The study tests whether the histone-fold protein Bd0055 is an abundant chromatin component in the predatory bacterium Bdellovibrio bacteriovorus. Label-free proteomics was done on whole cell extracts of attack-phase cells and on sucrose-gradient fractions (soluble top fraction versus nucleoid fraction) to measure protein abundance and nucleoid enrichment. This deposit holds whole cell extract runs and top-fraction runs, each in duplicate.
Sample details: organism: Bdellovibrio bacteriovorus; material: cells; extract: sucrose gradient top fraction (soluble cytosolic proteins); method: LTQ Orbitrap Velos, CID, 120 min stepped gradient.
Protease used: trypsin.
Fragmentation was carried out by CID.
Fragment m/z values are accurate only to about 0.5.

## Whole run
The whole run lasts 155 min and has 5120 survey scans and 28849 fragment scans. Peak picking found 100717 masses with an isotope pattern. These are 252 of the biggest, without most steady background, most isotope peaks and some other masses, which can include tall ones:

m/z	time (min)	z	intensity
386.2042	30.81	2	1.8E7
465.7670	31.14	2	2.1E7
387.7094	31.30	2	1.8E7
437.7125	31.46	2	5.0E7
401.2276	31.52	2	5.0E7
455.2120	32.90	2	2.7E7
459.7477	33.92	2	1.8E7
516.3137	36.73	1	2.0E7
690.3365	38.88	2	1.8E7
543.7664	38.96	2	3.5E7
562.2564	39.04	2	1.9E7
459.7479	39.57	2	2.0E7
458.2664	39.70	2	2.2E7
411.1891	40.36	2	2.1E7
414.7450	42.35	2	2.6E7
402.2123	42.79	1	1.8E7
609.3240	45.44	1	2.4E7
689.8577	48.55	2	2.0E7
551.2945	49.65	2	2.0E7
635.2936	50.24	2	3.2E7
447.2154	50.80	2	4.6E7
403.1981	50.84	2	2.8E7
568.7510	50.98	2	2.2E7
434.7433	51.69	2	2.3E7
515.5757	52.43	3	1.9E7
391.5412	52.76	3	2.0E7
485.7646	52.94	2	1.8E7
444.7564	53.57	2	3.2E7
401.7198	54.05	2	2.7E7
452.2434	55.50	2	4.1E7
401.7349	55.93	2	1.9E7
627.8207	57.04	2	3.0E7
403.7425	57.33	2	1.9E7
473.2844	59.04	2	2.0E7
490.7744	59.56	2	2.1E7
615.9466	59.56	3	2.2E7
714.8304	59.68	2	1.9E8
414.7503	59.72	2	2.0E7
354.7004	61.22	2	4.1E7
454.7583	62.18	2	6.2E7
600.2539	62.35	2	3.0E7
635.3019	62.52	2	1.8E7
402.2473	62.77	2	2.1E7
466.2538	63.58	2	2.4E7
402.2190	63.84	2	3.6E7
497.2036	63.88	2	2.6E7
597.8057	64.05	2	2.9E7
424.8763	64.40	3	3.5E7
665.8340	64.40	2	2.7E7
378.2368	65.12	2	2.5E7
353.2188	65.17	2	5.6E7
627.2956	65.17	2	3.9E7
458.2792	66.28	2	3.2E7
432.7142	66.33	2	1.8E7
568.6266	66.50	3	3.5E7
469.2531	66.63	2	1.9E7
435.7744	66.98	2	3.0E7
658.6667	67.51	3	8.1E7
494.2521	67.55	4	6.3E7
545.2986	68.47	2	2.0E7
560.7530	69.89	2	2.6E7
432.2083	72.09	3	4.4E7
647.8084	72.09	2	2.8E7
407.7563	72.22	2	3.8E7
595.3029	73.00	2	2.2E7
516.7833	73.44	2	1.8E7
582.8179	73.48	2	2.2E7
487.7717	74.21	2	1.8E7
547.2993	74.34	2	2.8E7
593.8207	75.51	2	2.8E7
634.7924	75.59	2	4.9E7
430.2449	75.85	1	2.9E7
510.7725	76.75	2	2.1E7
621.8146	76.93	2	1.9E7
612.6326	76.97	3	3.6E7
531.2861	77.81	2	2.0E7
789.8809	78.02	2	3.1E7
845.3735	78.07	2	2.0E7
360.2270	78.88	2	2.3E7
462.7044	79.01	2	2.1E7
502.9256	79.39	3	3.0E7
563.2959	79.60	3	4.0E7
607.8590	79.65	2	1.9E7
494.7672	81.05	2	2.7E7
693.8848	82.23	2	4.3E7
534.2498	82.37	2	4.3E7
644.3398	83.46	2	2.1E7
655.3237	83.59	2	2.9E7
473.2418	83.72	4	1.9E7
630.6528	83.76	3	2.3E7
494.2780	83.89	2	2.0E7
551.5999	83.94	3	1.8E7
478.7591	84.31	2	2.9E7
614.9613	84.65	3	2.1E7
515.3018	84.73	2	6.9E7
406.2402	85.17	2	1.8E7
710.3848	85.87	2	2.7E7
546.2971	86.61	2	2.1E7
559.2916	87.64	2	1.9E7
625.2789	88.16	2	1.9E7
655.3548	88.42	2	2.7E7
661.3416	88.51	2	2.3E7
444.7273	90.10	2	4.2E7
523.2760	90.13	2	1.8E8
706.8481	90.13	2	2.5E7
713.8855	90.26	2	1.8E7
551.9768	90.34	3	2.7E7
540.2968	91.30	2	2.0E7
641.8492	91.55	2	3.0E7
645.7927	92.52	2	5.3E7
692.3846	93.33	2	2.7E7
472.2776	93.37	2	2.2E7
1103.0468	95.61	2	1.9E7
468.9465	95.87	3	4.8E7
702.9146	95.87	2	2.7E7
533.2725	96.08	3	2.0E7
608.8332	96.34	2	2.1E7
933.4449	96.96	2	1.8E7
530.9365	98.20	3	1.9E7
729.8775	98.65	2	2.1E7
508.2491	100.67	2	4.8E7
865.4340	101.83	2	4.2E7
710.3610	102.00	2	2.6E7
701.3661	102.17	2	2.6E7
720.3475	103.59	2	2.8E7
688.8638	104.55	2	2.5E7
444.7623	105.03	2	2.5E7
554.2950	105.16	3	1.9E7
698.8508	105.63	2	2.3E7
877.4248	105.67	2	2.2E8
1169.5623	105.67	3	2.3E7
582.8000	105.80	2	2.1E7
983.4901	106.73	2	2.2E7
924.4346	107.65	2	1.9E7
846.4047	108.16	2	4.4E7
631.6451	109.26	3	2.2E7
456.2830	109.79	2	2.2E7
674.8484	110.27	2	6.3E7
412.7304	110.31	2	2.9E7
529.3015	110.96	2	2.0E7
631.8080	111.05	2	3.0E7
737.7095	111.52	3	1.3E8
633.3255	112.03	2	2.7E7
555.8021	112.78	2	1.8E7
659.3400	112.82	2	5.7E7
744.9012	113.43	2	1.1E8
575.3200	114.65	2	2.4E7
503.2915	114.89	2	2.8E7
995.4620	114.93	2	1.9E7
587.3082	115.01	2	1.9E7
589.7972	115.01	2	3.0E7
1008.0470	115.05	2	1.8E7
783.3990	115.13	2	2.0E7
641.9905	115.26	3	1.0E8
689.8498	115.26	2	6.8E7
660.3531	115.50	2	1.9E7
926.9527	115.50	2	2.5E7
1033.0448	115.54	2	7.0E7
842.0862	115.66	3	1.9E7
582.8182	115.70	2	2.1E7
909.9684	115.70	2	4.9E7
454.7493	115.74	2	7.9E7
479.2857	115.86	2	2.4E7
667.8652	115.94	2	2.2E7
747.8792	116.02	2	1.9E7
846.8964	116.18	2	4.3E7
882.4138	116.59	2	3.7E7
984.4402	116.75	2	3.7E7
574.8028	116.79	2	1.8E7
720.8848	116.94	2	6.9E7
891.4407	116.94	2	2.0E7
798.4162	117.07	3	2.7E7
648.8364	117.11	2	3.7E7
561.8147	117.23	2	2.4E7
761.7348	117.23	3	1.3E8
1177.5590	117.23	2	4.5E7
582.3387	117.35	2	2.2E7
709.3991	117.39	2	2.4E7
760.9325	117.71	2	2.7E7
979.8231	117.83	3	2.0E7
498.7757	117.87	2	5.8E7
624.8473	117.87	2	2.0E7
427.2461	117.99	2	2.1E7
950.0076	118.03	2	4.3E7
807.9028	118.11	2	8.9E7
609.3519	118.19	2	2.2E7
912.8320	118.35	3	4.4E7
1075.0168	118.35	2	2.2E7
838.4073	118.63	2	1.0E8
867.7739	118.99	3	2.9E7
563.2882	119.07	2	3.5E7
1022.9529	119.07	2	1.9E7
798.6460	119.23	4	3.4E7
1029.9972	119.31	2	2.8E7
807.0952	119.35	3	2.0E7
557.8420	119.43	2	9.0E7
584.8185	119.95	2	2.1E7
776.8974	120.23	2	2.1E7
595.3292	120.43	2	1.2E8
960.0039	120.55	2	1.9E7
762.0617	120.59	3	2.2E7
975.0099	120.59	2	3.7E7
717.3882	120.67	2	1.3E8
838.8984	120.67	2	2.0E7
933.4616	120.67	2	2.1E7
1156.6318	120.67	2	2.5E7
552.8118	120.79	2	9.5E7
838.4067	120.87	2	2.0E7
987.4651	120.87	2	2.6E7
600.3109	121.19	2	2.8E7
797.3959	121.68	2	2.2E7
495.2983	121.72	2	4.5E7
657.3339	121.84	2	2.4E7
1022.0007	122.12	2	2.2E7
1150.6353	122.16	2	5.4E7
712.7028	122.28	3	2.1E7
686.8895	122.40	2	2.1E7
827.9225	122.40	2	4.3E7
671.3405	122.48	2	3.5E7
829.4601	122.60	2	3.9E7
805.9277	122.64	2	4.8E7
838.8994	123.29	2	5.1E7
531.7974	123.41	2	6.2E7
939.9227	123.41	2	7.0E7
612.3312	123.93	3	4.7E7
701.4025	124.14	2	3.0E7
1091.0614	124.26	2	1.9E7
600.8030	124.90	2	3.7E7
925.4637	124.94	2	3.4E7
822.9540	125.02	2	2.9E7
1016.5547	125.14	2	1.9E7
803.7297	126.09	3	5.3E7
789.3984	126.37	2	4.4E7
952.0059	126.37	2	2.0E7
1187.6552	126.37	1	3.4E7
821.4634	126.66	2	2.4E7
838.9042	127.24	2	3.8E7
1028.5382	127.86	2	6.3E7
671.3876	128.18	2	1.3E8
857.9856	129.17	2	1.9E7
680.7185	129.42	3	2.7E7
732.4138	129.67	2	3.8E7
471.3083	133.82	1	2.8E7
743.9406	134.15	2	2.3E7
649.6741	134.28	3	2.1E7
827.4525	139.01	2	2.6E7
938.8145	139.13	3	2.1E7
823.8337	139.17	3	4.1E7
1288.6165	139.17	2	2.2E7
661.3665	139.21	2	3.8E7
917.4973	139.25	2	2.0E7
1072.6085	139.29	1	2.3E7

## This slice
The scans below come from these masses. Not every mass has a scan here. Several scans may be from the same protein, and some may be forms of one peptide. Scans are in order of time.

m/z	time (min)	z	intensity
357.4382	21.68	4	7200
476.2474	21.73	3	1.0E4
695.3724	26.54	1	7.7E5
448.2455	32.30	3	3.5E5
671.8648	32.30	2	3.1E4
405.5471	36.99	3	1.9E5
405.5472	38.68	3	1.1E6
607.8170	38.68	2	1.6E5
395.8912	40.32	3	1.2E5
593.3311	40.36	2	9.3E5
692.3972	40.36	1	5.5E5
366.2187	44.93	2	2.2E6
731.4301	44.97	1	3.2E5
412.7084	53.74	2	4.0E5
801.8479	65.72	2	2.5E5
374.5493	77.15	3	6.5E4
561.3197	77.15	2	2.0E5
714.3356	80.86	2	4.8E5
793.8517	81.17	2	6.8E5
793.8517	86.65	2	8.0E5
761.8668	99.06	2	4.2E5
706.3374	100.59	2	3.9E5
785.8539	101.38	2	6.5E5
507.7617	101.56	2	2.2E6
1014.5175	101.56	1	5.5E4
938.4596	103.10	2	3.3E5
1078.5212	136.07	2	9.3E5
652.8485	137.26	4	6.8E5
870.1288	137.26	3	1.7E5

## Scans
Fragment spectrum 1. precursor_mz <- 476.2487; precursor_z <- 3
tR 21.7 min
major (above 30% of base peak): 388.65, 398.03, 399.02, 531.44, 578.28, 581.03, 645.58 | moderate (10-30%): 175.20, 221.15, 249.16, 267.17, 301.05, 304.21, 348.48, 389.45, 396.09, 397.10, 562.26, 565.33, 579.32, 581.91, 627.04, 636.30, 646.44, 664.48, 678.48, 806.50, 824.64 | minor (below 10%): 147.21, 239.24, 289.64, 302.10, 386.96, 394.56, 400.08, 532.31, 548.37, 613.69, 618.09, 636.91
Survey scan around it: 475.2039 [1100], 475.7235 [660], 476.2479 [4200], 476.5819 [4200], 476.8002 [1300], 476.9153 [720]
Best candidate: HEVLNAK[Carbamidomethyl]HHER
Certainty: 0.70
From: Protein translocase subunit SecA (secA, Q6MR29), if the peptide is right
Explained peaks:
y1 175.20
y3++ 221.15
a2 239.24
b2-H2O 249.16
b2 267.17
y4++ 289.64
y2 304.21
y8++ 531.44
b9++ 562.26
y4 578.28
y4 isotope 579.32
y9++ 581.03
b10-H2O++ 618.09
b10++ 627.04
y10++ 645.58
b6 664.48

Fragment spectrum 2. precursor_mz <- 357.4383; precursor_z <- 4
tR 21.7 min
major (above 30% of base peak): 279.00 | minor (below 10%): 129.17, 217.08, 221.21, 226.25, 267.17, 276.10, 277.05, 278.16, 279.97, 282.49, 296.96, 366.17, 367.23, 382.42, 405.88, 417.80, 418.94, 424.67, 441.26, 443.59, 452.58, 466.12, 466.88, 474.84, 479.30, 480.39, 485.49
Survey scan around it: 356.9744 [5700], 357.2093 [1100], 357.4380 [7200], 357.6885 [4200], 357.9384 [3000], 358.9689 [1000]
Best candidate: HEVLNAK[Carbamidomethyl]HHER
Certainty: 0.50
Competing matches: HEVLNAKH[Carbamidomethyl]HER (0.20)
From: Protein translocase subunit SecA (secA, Q6MR29), if the peptide is right
Explained peaks under the best match:
y3++ 221.21
y6+++ 279.00
b3 366.17
b3 isotope 367.23
y5++ 382.42
y6++ 417.80
y7++ 474.84
b4 479.30

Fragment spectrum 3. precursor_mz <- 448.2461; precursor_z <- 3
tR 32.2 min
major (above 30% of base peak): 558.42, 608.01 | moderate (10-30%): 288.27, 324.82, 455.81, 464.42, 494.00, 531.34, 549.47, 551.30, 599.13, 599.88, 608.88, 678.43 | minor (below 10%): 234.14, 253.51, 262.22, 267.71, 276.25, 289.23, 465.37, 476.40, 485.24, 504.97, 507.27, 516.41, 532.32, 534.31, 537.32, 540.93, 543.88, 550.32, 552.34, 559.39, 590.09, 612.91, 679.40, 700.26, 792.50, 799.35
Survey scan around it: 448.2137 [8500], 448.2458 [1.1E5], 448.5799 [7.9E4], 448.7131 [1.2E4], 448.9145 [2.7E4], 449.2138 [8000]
Best candidate: KVEGHNFDIRK
Certainty: 0.99
From: Protein translocase subunit SecA (secA, Q6MR29)
Explained peaks:
b5++ 276.25
b8++ 464.42
y8++ 494.00
y4 531.34
y4 isotope 532.32
b5-NH3 534.31
y9-H2O++ 549.47
b5 551.30
b5 isotope 552.34
y9++ 558.42
b10++ or y10-H2O++ 599.13
y10++ 608.01
y5 678.43
y5 isotope 679.40
y6 792.50

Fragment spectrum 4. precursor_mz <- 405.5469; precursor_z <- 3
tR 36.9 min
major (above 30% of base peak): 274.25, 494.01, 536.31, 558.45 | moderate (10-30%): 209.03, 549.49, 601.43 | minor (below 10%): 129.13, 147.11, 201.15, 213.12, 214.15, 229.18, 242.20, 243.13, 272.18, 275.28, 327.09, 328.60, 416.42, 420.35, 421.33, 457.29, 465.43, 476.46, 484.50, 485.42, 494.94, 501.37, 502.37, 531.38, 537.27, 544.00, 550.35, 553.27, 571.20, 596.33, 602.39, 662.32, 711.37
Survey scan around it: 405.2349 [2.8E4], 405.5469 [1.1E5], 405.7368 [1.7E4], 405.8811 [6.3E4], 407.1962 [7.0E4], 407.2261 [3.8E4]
Relative to scan 3, this peptide measures about 128.10 Da lighter. Recurring here: that scan's y4, y8++ and y9++.
Best candidate: VEGHNFDIRK
Certainty: 0.99
From: Protein translocase subunit SecA (secA, Q6MR29)
Explained peaks:
y1-H2O 129.13
y1 147.11
a2 201.15
y3++ 209.03
b2 229.18
y3 416.42
y7++ 465.43
y8++ 494.01
y4 531.38
y9-H2O++ 549.49
y9++ 558.45

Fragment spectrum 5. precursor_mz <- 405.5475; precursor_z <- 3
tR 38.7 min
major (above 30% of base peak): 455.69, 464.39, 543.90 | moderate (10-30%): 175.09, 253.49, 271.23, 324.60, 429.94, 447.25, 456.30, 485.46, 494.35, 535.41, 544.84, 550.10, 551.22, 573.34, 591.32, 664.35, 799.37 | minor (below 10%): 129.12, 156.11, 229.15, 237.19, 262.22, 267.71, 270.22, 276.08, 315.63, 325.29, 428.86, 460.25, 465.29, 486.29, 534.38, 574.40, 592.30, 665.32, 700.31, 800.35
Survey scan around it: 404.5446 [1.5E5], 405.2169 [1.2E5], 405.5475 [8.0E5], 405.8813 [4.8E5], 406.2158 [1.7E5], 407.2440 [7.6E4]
Against scan 3, this peptide measures about 128.10 Da lighter. Shared peaks include scan 3's b5++ and b8++. Moved by the same mass, divided by the ion's charge: that scan's y5 to 550.10 (y4 here), y6 to 664.35 (y5 here), y8++ to 429.94 (y7++ here), y9++ to 494.35 (y8++ here), y10++ to 543.90 (y9++ here).
Best candidate: KVEGHNFDIR
Certainty: 0.99
From: Protein translocase subunit SecA (secA, Q6MR29)
Explained peaks:
y1 175.09
y2-H2O 270.22
y2-NH3 271.23
b5++ 276.08
y7++ 429.94
b8-H2O++ or b8-NH3++ 455.69
b8++ 464.39
y8++ 494.35
y9++ 543.90
y4 550.10
y5 664.35

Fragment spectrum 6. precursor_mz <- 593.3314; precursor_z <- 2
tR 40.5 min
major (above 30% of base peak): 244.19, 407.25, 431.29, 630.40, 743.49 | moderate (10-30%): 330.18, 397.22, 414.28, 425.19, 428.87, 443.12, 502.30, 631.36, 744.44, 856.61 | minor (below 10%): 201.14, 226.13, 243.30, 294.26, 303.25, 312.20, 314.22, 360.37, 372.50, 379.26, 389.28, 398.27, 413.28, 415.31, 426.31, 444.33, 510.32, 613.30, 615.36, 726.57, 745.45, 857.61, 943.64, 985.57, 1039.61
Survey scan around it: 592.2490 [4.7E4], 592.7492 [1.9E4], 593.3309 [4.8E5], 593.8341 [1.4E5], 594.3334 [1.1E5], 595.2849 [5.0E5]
Best candidate: EAEIIAQAGRK
Certainty: 0.99
From: Protein translocase subunit SecA (secA, Q6MR29)
Explained peaks:
b2 201.14
y2 303.25
b3-H2O 312.20
b3 330.18
y3 360.37
y7++ 372.50
y4-H2O 413.28
y4-NH3 414.28
b4-H2O 425.19
b4-H2O isotope 426.31
y8++ 428.87
y4 431.29
b4 443.12
y6-NH3 613.30
y6 630.40
y6 isotope 631.36
y7-NH3 726.57
y7 743.49
y7 isotope 744.44
y8 856.61
y8 isotope 857.61
y9 985.57

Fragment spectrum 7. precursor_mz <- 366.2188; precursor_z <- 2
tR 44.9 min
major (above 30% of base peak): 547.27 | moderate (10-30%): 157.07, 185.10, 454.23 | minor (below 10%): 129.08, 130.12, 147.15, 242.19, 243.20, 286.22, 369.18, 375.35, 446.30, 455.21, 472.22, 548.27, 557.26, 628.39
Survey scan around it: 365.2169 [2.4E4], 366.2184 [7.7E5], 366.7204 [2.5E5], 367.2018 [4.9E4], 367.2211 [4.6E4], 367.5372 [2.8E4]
Best candidate: AITADIK
Certainty: 0.99
From: Protein translocase subunit SecA (secA, Q6MR29)
Explained peaks:
y1-H2O 129.08
y1 147.15
a2 157.07
b2 185.10
y2-H2O 242.19
b3 286.22
y3 375.35
y4 446.30
b5-H2O 454.23
b5-H2O isotope 455.21
b5 472.22
y5 547.27
y5 isotope 548.27
a6 557.26

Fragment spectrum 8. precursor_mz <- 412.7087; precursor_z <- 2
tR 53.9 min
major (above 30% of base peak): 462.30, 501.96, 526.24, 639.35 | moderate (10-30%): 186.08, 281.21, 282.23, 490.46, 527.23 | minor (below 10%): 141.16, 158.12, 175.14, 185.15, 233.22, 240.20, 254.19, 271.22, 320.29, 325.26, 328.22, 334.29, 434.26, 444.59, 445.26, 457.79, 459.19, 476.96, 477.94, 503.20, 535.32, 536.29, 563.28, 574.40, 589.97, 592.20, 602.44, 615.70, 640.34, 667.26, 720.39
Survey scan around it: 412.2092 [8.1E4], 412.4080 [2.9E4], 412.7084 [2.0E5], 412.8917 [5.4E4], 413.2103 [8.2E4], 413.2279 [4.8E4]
Best candidate: NAIYGMR
Certainty: 0.95
From: Protein translocase subunit SecA (secA, Q6MR29)
Explained peaks:
y1 175.14
b2 186.08
a3 271.22
b3-H2O 281.21
b3-NH3 282.23
y5++ 320.29
a4 434.26
b4-NH3 445.26
b4 462.30
y4 526.24
y4 isotope 527.23
y5 639.35
y5 isotope 640.34

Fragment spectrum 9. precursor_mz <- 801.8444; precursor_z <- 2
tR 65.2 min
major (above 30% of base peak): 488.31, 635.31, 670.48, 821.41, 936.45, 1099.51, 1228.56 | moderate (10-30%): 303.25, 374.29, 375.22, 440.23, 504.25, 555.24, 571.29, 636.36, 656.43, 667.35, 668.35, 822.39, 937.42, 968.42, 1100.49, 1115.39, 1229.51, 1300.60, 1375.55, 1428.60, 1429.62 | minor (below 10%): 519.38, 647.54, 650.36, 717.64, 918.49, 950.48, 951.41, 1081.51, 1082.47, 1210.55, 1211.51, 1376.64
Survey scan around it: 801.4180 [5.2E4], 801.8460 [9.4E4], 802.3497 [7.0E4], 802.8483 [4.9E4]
Best candidate: NLM[Oxidation]EYDSVM[Oxidation]NAQR
Certainty: 0.98
From: Protein translocase subunit SecA (secA, Q6MR29)
Explained peaks:
y2 303.25
y3 374.29
b3 375.22
y4 488.31
b4 504.25
y5 635.31
y5 isotope 636.36
b5-NH3 650.36
b5 667.35
b5 isotope 668.35
y7 821.41
y7 isotope 822.39
y8-H2O 918.49
y8 936.45
y8 isotope 937.42
b8-H2O 950.48
b8 968.42
y9-H2O 1081.51
y9 1099.51
y9 isotope 1100.49
b9 1115.39
y10-H2O 1210.55
y10 1228.56
b10 1229.51
b11 1300.60
y11 1375.55
y11 isotope 1376.64
b12 1428.60
b12 isotope 1429.62

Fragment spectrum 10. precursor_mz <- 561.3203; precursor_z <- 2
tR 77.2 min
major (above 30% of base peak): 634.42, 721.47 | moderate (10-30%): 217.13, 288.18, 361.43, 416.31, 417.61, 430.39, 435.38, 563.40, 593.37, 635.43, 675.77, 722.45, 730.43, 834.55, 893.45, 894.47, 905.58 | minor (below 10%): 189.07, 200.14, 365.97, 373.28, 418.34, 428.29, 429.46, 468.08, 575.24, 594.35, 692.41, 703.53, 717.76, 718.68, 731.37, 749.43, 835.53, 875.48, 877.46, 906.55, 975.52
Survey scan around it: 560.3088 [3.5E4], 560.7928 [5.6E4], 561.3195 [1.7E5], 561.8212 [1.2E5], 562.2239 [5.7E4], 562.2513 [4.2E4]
Best candidate: SEALSAFLRK
Certainty: 0.99
From: Protein translocase subunit SecA (secA, Q6MR29)
Explained peaks:
a2 189.07
b2 217.13
b3 288.18
y6++ 361.43
a4 373.28
y3 416.31
y4 563.40
y5 634.42
y5 isotope 635.43
y6-H2O 703.53
y6 721.47
y6 isotope 722.45
y7 834.55
y7 isotope 835.53
y8 905.58
y8 isotope 906.55
b9 975.52

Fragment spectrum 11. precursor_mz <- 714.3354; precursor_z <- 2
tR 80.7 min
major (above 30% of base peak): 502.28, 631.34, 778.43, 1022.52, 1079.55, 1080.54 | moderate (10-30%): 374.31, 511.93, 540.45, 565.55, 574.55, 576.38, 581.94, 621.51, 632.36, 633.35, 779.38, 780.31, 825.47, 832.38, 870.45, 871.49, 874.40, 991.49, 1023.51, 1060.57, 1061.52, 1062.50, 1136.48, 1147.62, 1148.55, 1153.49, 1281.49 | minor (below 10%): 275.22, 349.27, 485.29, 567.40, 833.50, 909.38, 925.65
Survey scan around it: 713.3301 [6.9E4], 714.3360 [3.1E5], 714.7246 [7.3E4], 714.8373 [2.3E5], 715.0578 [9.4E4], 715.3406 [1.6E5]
Best candidate: NSM[Oxidation]GPFFEQVQK
Certainty: 0.99
From: Protein translocase subunit SecA (secA, Q6MR29)
Explained peaks:
y2 275.22
y3 374.31
y4-NH3 or b5-H2O 485.29
y4 502.28
y8++ 511.93
y9++ 540.45
y5 631.34
y5 isotope 632.36
y6 778.43
y6 isotope 779.38
b8-NH3 909.38
y8 1022.52
y8 isotope 1023.51
y9-H2O 1061.52
y9 1079.55
y9 isotope 1080.54
b10-NH3 1136.48
b10 1153.49
b11 1281.49

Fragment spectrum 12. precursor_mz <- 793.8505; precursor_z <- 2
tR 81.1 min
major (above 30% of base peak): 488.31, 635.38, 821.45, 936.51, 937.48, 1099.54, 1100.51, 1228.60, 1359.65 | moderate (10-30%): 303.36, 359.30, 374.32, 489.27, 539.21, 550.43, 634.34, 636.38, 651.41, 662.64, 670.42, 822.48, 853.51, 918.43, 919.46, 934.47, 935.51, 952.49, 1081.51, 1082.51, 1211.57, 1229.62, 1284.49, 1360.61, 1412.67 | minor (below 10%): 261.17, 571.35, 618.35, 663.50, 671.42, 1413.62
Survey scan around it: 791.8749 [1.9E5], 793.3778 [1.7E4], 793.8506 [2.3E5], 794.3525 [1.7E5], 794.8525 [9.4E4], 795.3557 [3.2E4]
Compared with scan 9, this peptide measures about 15.99 Da lighter. Shared peaks include that scan's y2, y3, y5, y7, y8, y9 and y10. Shifted by that mass: scan 9's b3 to 359.30, b5 to 651.41, b8 to 952.49, b11 to 1284.49, b12 to 1412.67.
Best candidate: NLMEYDSVM[Oxidation]NAQR
Certainty: 0.85
Competing matches: NLMEYDSVMNSQR (0.15)
From: Protein translocase subunit SecA (secA, Q6MR29)
Explained peaks under the best match:
y2 303.36
b3 359.30
y3 374.32
y4 or b4 488.31
y9++ 550.43
y5-NH3 618.35
b5-NH3 634.34
y5 635.38
y5 isotope 636.38
b5 651.41
y7 821.45
y7 isotope 822.48
b7 853.51
y8-H2O 918.43
y8-NH3 919.46
b8-H2O 934.47
y8 936.51
y8 isotope 937.48
b8 952.49
b9-H2O or y9-H2O 1081.51
b9-NH3 or y9-NH3 1082.51
y9 1099.54
y9 isotope 1100.51
y10-NH3 1211.57
y10 1228.60
y10 isotope 1229.62
b11 1284.49
y11 1359.65
y11 isotope 1360.61
b12 1412.67
b12 isotope 1413.62

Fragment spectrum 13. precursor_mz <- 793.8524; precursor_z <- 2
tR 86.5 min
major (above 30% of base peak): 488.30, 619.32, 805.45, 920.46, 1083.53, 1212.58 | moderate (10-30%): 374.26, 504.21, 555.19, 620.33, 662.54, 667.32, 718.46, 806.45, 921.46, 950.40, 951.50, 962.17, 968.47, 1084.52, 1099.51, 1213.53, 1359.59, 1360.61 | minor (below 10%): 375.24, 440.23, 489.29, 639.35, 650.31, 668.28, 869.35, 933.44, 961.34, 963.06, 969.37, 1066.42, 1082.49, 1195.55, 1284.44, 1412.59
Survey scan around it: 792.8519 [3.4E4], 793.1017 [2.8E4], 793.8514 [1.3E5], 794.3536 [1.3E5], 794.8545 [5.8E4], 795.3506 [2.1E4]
Same precursor as scan 12, but 5 min later. A modification may sit on another residue here, which would move the fragments between the two sites. Shared peaks include scan 12's b11, b12, y3 and y11.
Best candidate: NLM[Oxidation]EYDSVMNAQR
Certainty: 0.99
From: Protein translocase subunit SecA (secA, Q6MR29)
Explained peaks:
y3 374.26
b3 375.24
y4 488.30
y4 isotope 489.29
b4 504.21
y5 619.32
y5 isotope 620.33
a5 639.35
b5-NH3 650.31
b5 667.32
b5 isotope 668.28
y6 718.46
y7 805.45
y7 isotope 806.45
b7 869.35
y8 920.46
y8 isotope 921.46
b8-H2O 950.40
b8-NH3 951.50
b8 968.47
b8 isotope 969.37
y9-NH3 1066.42
b9-NH3 1082.49
y9 1083.53
y9 isotope 1084.52
b9 1099.51
b10-H2O or y10-NH3 1195.55
y10 1212.58
b11 1284.44
y11 1359.59
y11 isotope 1360.61
b12 1412.59

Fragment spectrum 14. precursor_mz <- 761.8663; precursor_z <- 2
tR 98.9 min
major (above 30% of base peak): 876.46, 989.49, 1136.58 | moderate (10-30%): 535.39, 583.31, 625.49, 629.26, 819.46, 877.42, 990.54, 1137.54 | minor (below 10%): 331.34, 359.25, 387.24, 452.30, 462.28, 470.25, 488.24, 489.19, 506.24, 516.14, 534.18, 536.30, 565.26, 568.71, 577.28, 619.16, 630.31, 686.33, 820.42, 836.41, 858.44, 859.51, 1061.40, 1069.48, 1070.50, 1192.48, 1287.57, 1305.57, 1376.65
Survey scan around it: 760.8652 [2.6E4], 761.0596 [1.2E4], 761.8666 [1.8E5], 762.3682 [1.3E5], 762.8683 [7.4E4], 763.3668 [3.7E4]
Best candidate: GTDIM[Oxidation]LGGNADMLAK
Certainty: 0.99
From: Protein translocase subunit SecA (secA, Q6MR29)
Explained peaks:
y3 331.34
a4 359.25
b4 387.24
y4 462.28
a5 506.24
b5-H2O 516.14
b5 534.18
y11++ 568.71
y5 577.28
y12++ 625.49
b6-H2O 629.26
b7-H2O 686.33
y8 819.46
y8 isotope 820.42
y9 876.46
y9 isotope 877.42
y10 989.49
y10 isotope 990.54
b11 1061.40
y11 1136.58
y11 isotope 1137.54
b12 1192.48
b13-H2O 1287.57
b13 1305.57
b14 1376.65

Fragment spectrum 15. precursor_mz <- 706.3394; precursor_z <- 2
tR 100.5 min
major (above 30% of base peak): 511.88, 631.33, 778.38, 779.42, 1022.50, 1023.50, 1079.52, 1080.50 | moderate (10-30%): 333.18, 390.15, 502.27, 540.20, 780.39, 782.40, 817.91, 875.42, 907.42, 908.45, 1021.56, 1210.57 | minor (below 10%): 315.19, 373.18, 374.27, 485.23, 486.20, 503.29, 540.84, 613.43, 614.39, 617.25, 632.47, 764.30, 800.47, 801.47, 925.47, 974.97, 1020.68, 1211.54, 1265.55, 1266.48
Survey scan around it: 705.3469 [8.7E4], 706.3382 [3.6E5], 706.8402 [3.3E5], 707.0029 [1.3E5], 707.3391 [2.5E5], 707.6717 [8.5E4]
Relative to scan 11, this peptide measures about 15.99 Da lighter. The peaks in common include that scan's y3, y4, y5, y6, y8, y8++, y9 and y9++. Shifted by that mass: that scan's b11 to 1265.55.
Best candidate: NSMGPFFEQVQK
Certainty: 0.99
From: Protein translocase subunit SecA (secA, Q6MR29)
Explained peaks:
b3-H2O 315.19
b3 333.18
b4-NH3 373.18
y3 374.27
b4 390.15
y4-NH3 485.23
y4 502.27
y8++ 511.88
y9++ 540.20
b6-NH3 617.25
y5 631.33
y5 isotope 632.47
b7-NH3 764.30
y6 778.38
y7-H2O 907.42
y7-NH3 908.45
y7 925.47
y8 1022.50
y8 isotope 1023.50
y9 1079.52
y9 isotope 1080.50
y10 1210.57
y10 isotope 1211.54
b11 1265.55
b11 isotope 1266.48

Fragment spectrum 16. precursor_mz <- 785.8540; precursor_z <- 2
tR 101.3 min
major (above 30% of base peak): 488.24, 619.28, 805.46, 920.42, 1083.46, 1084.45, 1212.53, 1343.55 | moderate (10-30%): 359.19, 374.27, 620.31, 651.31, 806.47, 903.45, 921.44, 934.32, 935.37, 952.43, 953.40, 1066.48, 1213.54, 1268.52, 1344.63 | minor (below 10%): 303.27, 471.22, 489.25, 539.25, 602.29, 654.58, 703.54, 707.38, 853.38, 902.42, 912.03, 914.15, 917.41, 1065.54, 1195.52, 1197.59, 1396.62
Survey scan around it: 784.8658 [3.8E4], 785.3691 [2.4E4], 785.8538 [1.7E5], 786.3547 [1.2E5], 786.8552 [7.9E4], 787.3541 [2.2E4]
Relative to scan 12, the neutral mass is about 15.99 Da lighter. The peaks in common include that scan's b3, b5, b7, b8, y2 and y3. Shifted by that mass: scan 12's b11 to 1268.52, b12 to 1396.62, y5 to 619.28, y7 to 805.46, y8 to 920.42.
Best candidate: NLMEYDSVMNAQR
Certainty: 0.99
From: Protein translocase subunit SecA (secA, Q6MR29)
Explained peaks:
y2 303.27
b3 359.19
y3 374.27
b4-NH3 or y4-NH3 471.22
y4 or b4 488.24
y5-NH3 602.29
y5 619.28
y5 isotope 620.31
b5 651.31
y7 805.46
y7 isotope 806.47
b7 853.38
y8-H2O 902.42
y8-NH3 903.45
y8 920.42
y8 isotope 921.44
b8-H2O 934.32
b8 952.43
b8 isotope 953.40
b9-H2O or y9-H2O 1065.54
b9-NH3 or y9-NH3 1066.48
y9 1083.46
y9 isotope 1084.45
y10-NH3 1195.52
b10 1197.59
y10 1212.53
y10 isotope 1213.54
b11 1268.52
y11 1343.55
y11 isotope 1344.63
b12 1396.62

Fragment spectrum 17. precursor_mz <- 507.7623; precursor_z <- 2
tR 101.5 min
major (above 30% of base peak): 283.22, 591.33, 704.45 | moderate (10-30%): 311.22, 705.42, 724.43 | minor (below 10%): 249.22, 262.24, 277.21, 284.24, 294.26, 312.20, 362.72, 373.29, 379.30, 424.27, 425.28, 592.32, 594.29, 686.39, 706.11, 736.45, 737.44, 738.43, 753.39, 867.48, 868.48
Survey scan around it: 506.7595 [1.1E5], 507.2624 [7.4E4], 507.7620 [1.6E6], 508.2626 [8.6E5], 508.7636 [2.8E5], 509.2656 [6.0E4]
Best candidate: FYLSLEDK
Certainty: 0.99
From: Protein translocase subunit SecA (secA, Q6MR29)
Explained peaks:
y2 262.24
a2 283.22
b2 311.22
y3-H2O 373.29
b3 424.27
b3 isotope 425.28
y5 591.33
y5 isotope 592.32
y6-H2O 686.39
y6 704.45
y6 isotope 705.42
b6-NH3 736.45
b6 753.39
y7 867.48
b7 868.48

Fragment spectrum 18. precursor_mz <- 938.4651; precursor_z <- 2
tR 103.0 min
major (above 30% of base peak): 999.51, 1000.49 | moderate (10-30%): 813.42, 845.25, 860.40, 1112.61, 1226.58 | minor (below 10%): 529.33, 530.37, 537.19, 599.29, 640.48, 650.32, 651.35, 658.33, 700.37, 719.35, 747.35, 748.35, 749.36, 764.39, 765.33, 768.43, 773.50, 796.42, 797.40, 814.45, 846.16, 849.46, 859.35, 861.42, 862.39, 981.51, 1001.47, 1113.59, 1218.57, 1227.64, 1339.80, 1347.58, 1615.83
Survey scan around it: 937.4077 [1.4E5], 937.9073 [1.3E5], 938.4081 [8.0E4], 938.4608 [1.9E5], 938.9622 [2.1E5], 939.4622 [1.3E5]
Best candidate: IM[Oxidation]EM[Oxidation]LNIPEDEPITAK
Certainty: 0.99
From: Protein translocase subunit SecA (secA, Q6MR29)
Explained peaks:
y5 529.33
y5 isotope 530.37
b4 537.19
b5 650.32
y6 658.33
b6-NH3 747.35
b6-NH3 isotope 748.35
b6 764.39
b6 isotope 765.33
y7 773.50
a7 849.46
b7-H2O 859.35
b7-NH3 860.40
b7-NH3 isotope 861.42
y9-H2O 981.51
y9 999.51
y9 isotope 1000.49
y10 1112.61
y10 isotope 1113.59
b10 1218.57
y11 1226.58
y11 isotope 1227.64
y12 1339.80
b11 1347.58
y14 1615.83

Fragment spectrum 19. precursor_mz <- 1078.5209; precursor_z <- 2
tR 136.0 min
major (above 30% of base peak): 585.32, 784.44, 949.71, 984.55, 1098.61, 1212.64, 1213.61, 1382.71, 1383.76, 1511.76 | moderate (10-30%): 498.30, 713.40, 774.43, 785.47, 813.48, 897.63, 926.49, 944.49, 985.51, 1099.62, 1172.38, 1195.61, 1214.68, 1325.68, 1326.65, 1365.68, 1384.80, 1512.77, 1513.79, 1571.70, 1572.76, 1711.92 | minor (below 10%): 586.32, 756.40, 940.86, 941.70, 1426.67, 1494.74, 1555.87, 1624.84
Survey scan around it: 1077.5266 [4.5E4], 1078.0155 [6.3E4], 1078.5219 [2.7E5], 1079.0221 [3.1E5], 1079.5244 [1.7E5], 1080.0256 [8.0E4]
Best candidate: EEWSLEGLNNSLAQSFGFK
Certainty: 0.99
From: Protein translocase subunit SecA (secA, Q6MR29)
Explained peaks:
y4 498.30
y5 585.32
y5 isotope 586.32
y6 713.40
b6-H2O or y14++ 756.40
b6 774.43
y7 784.44
y7 isotope 785.47
y8 897.63
b8-H2O 926.49
b8 944.49
y17++ 949.71
y9 984.55
y9 isotope 985.51
y10 1098.61
y10 isotope 1099.62
y11-NH3 1195.61
y11 1212.64
y11 isotope 1213.61
y12 1325.68
y12 isotope 1326.65
y13-NH3 1365.68
y13 1382.71
y13 isotope 1383.76
b13-NH3 1426.67
y14-NH3 1494.74
y14 1511.76
y14 isotope 1512.77
b14 1571.70
b14 isotope 1572.76
y15 1624.84
y16 1711.92

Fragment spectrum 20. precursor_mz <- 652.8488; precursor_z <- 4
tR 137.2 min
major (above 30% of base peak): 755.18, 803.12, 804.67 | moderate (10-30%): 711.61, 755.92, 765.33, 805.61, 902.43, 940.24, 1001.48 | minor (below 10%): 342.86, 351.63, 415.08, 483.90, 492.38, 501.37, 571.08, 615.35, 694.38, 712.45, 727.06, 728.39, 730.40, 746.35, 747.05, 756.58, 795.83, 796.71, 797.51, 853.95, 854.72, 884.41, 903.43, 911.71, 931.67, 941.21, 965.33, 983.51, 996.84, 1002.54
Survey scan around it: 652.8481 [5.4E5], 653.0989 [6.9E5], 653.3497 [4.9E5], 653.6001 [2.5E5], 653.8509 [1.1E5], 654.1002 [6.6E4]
Best candidate: TTLDWLGDVVSNLLDTHIPEGGKK
Certainty: 0.99
From: Protein translocase subunit SecA (secA, Q6MR29)
Explained peaks:
y9++ 483.90
y6 615.35
y13++ 711.61
y20+++ 727.06
y7 728.39
b6 730.40
y14++ 755.18
y21+++ 765.33
y15-H2O++ or y15-NH3++ 795.83
y22+++ 803.12
y15++ 804.67
y16++ 853.95
b8-H2O 884.41
b8 902.43
b8 isotope 903.43
y17++ 911.71
y18++ 940.24
b9-H2O 983.51
y19++ 996.84
b9 1001.48
b9 isotope 1002.54

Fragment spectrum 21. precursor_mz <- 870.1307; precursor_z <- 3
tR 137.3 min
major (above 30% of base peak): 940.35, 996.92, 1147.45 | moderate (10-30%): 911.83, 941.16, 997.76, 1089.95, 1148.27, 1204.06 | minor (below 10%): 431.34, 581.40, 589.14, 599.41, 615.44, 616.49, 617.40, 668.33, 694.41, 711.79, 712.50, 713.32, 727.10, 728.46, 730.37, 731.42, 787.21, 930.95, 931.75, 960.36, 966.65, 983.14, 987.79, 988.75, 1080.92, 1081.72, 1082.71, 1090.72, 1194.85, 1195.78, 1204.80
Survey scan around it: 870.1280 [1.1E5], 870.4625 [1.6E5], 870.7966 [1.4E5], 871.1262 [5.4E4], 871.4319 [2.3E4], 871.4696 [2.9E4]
Same neutral mass as scan 20, at another charge and at about the same time. Shared peaks include scan 20's b6, y6, y7, y17++, y18++ and y19++.
Best candidate: TTLDWLGDVVSNLLDTHIPEGGKK
Certainty: 0.99
From: Protein translocase subunit SecA (secA, Q6MR29)
Explained peaks:
b4 431.34
b5-H2O 599.41
y6 615.44
y6 isotope 616.49
b5 617.40
b6-H2O 712.50
b6-H2O isotope 713.32
y7 728.46
b6 730.37
b6 isotope 731.42
y17++ 911.83
y18++ 940.35
y9 966.65
y19++ 996.92
y10 1081.72
b10-H2O 1082.71
y20++ 1089.95
y21++ 1147.45
y22++ 1204.06

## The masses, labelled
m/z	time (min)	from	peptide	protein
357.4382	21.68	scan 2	HEVLNAK[Carbamidomethyl]HHER (uncertain)	secA, if the peptide is right
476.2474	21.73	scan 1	HEVLNAK[Carbamidomethyl]HHER (uncertain)	secA, if the peptide is right
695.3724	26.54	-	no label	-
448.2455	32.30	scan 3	KVEGHNFDIRK	secA
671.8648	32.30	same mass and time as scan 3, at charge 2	KVEGHNFDIRK	secA
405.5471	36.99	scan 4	VEGHNFDIRK	secA
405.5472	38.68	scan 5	KVEGHNFDIR	secA
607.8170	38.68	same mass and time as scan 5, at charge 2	KVEGHNFDIR	secA
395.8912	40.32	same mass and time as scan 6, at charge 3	EAEIIAQAGRK	secA
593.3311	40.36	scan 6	EAEIIAQAGRK	secA
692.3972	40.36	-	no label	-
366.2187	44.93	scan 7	AITADIK	secA
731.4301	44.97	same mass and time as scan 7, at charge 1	AITADIK	secA
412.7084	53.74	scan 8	NAIYGMR	secA
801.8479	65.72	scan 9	NLM[Oxidation]EYDSVM[Oxidation]NAQR	secA
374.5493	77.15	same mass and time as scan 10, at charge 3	SEALSAFLRK	secA
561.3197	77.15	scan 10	SEALSAFLRK	secA
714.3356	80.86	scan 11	NSM[Oxidation]GPFFEQVQK	secA
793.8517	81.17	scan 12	NLMEYDSVM[Oxidation]NAQR	secA
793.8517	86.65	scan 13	NLM[Oxidation]EYDSVMNAQR	secA
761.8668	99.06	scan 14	GTDIM[Oxidation]LGGNADMLAK	secA
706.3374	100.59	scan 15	NSMGPFFEQVQK	secA
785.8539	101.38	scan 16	NLMEYDSVMNAQR	secA
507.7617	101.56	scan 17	FYLSLEDK	secA
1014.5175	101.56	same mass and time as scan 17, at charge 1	FYLSLEDK	secA
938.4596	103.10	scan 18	IM[Oxidation]EM[Oxidation]LNIPEDEPITAK	secA
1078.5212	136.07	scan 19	EEWSLEGLNNSLAQSFGFK	secA
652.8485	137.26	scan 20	TTLDWLGDVVSNLLDTHIPEGGKK	secA
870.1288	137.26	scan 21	TTLDWLGDVVSNLLDTHIPEGGKK	secA

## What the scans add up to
- Scans 3, 4, 5, 6, 7, 8, 9, 10, 11, 12, 13, 14, 15, 16, 17, 18, 19, 20 and 21: 14 peptides of Protein translocase subunit SecA (secA, Q6MR29). These scans cover residues 419-425, 444-453, 469-479, 492-506, 573-580, 593-608, 620-650, 662-704 and 734-745 of its 889 residues. Scans 1 and 2 may belong here too.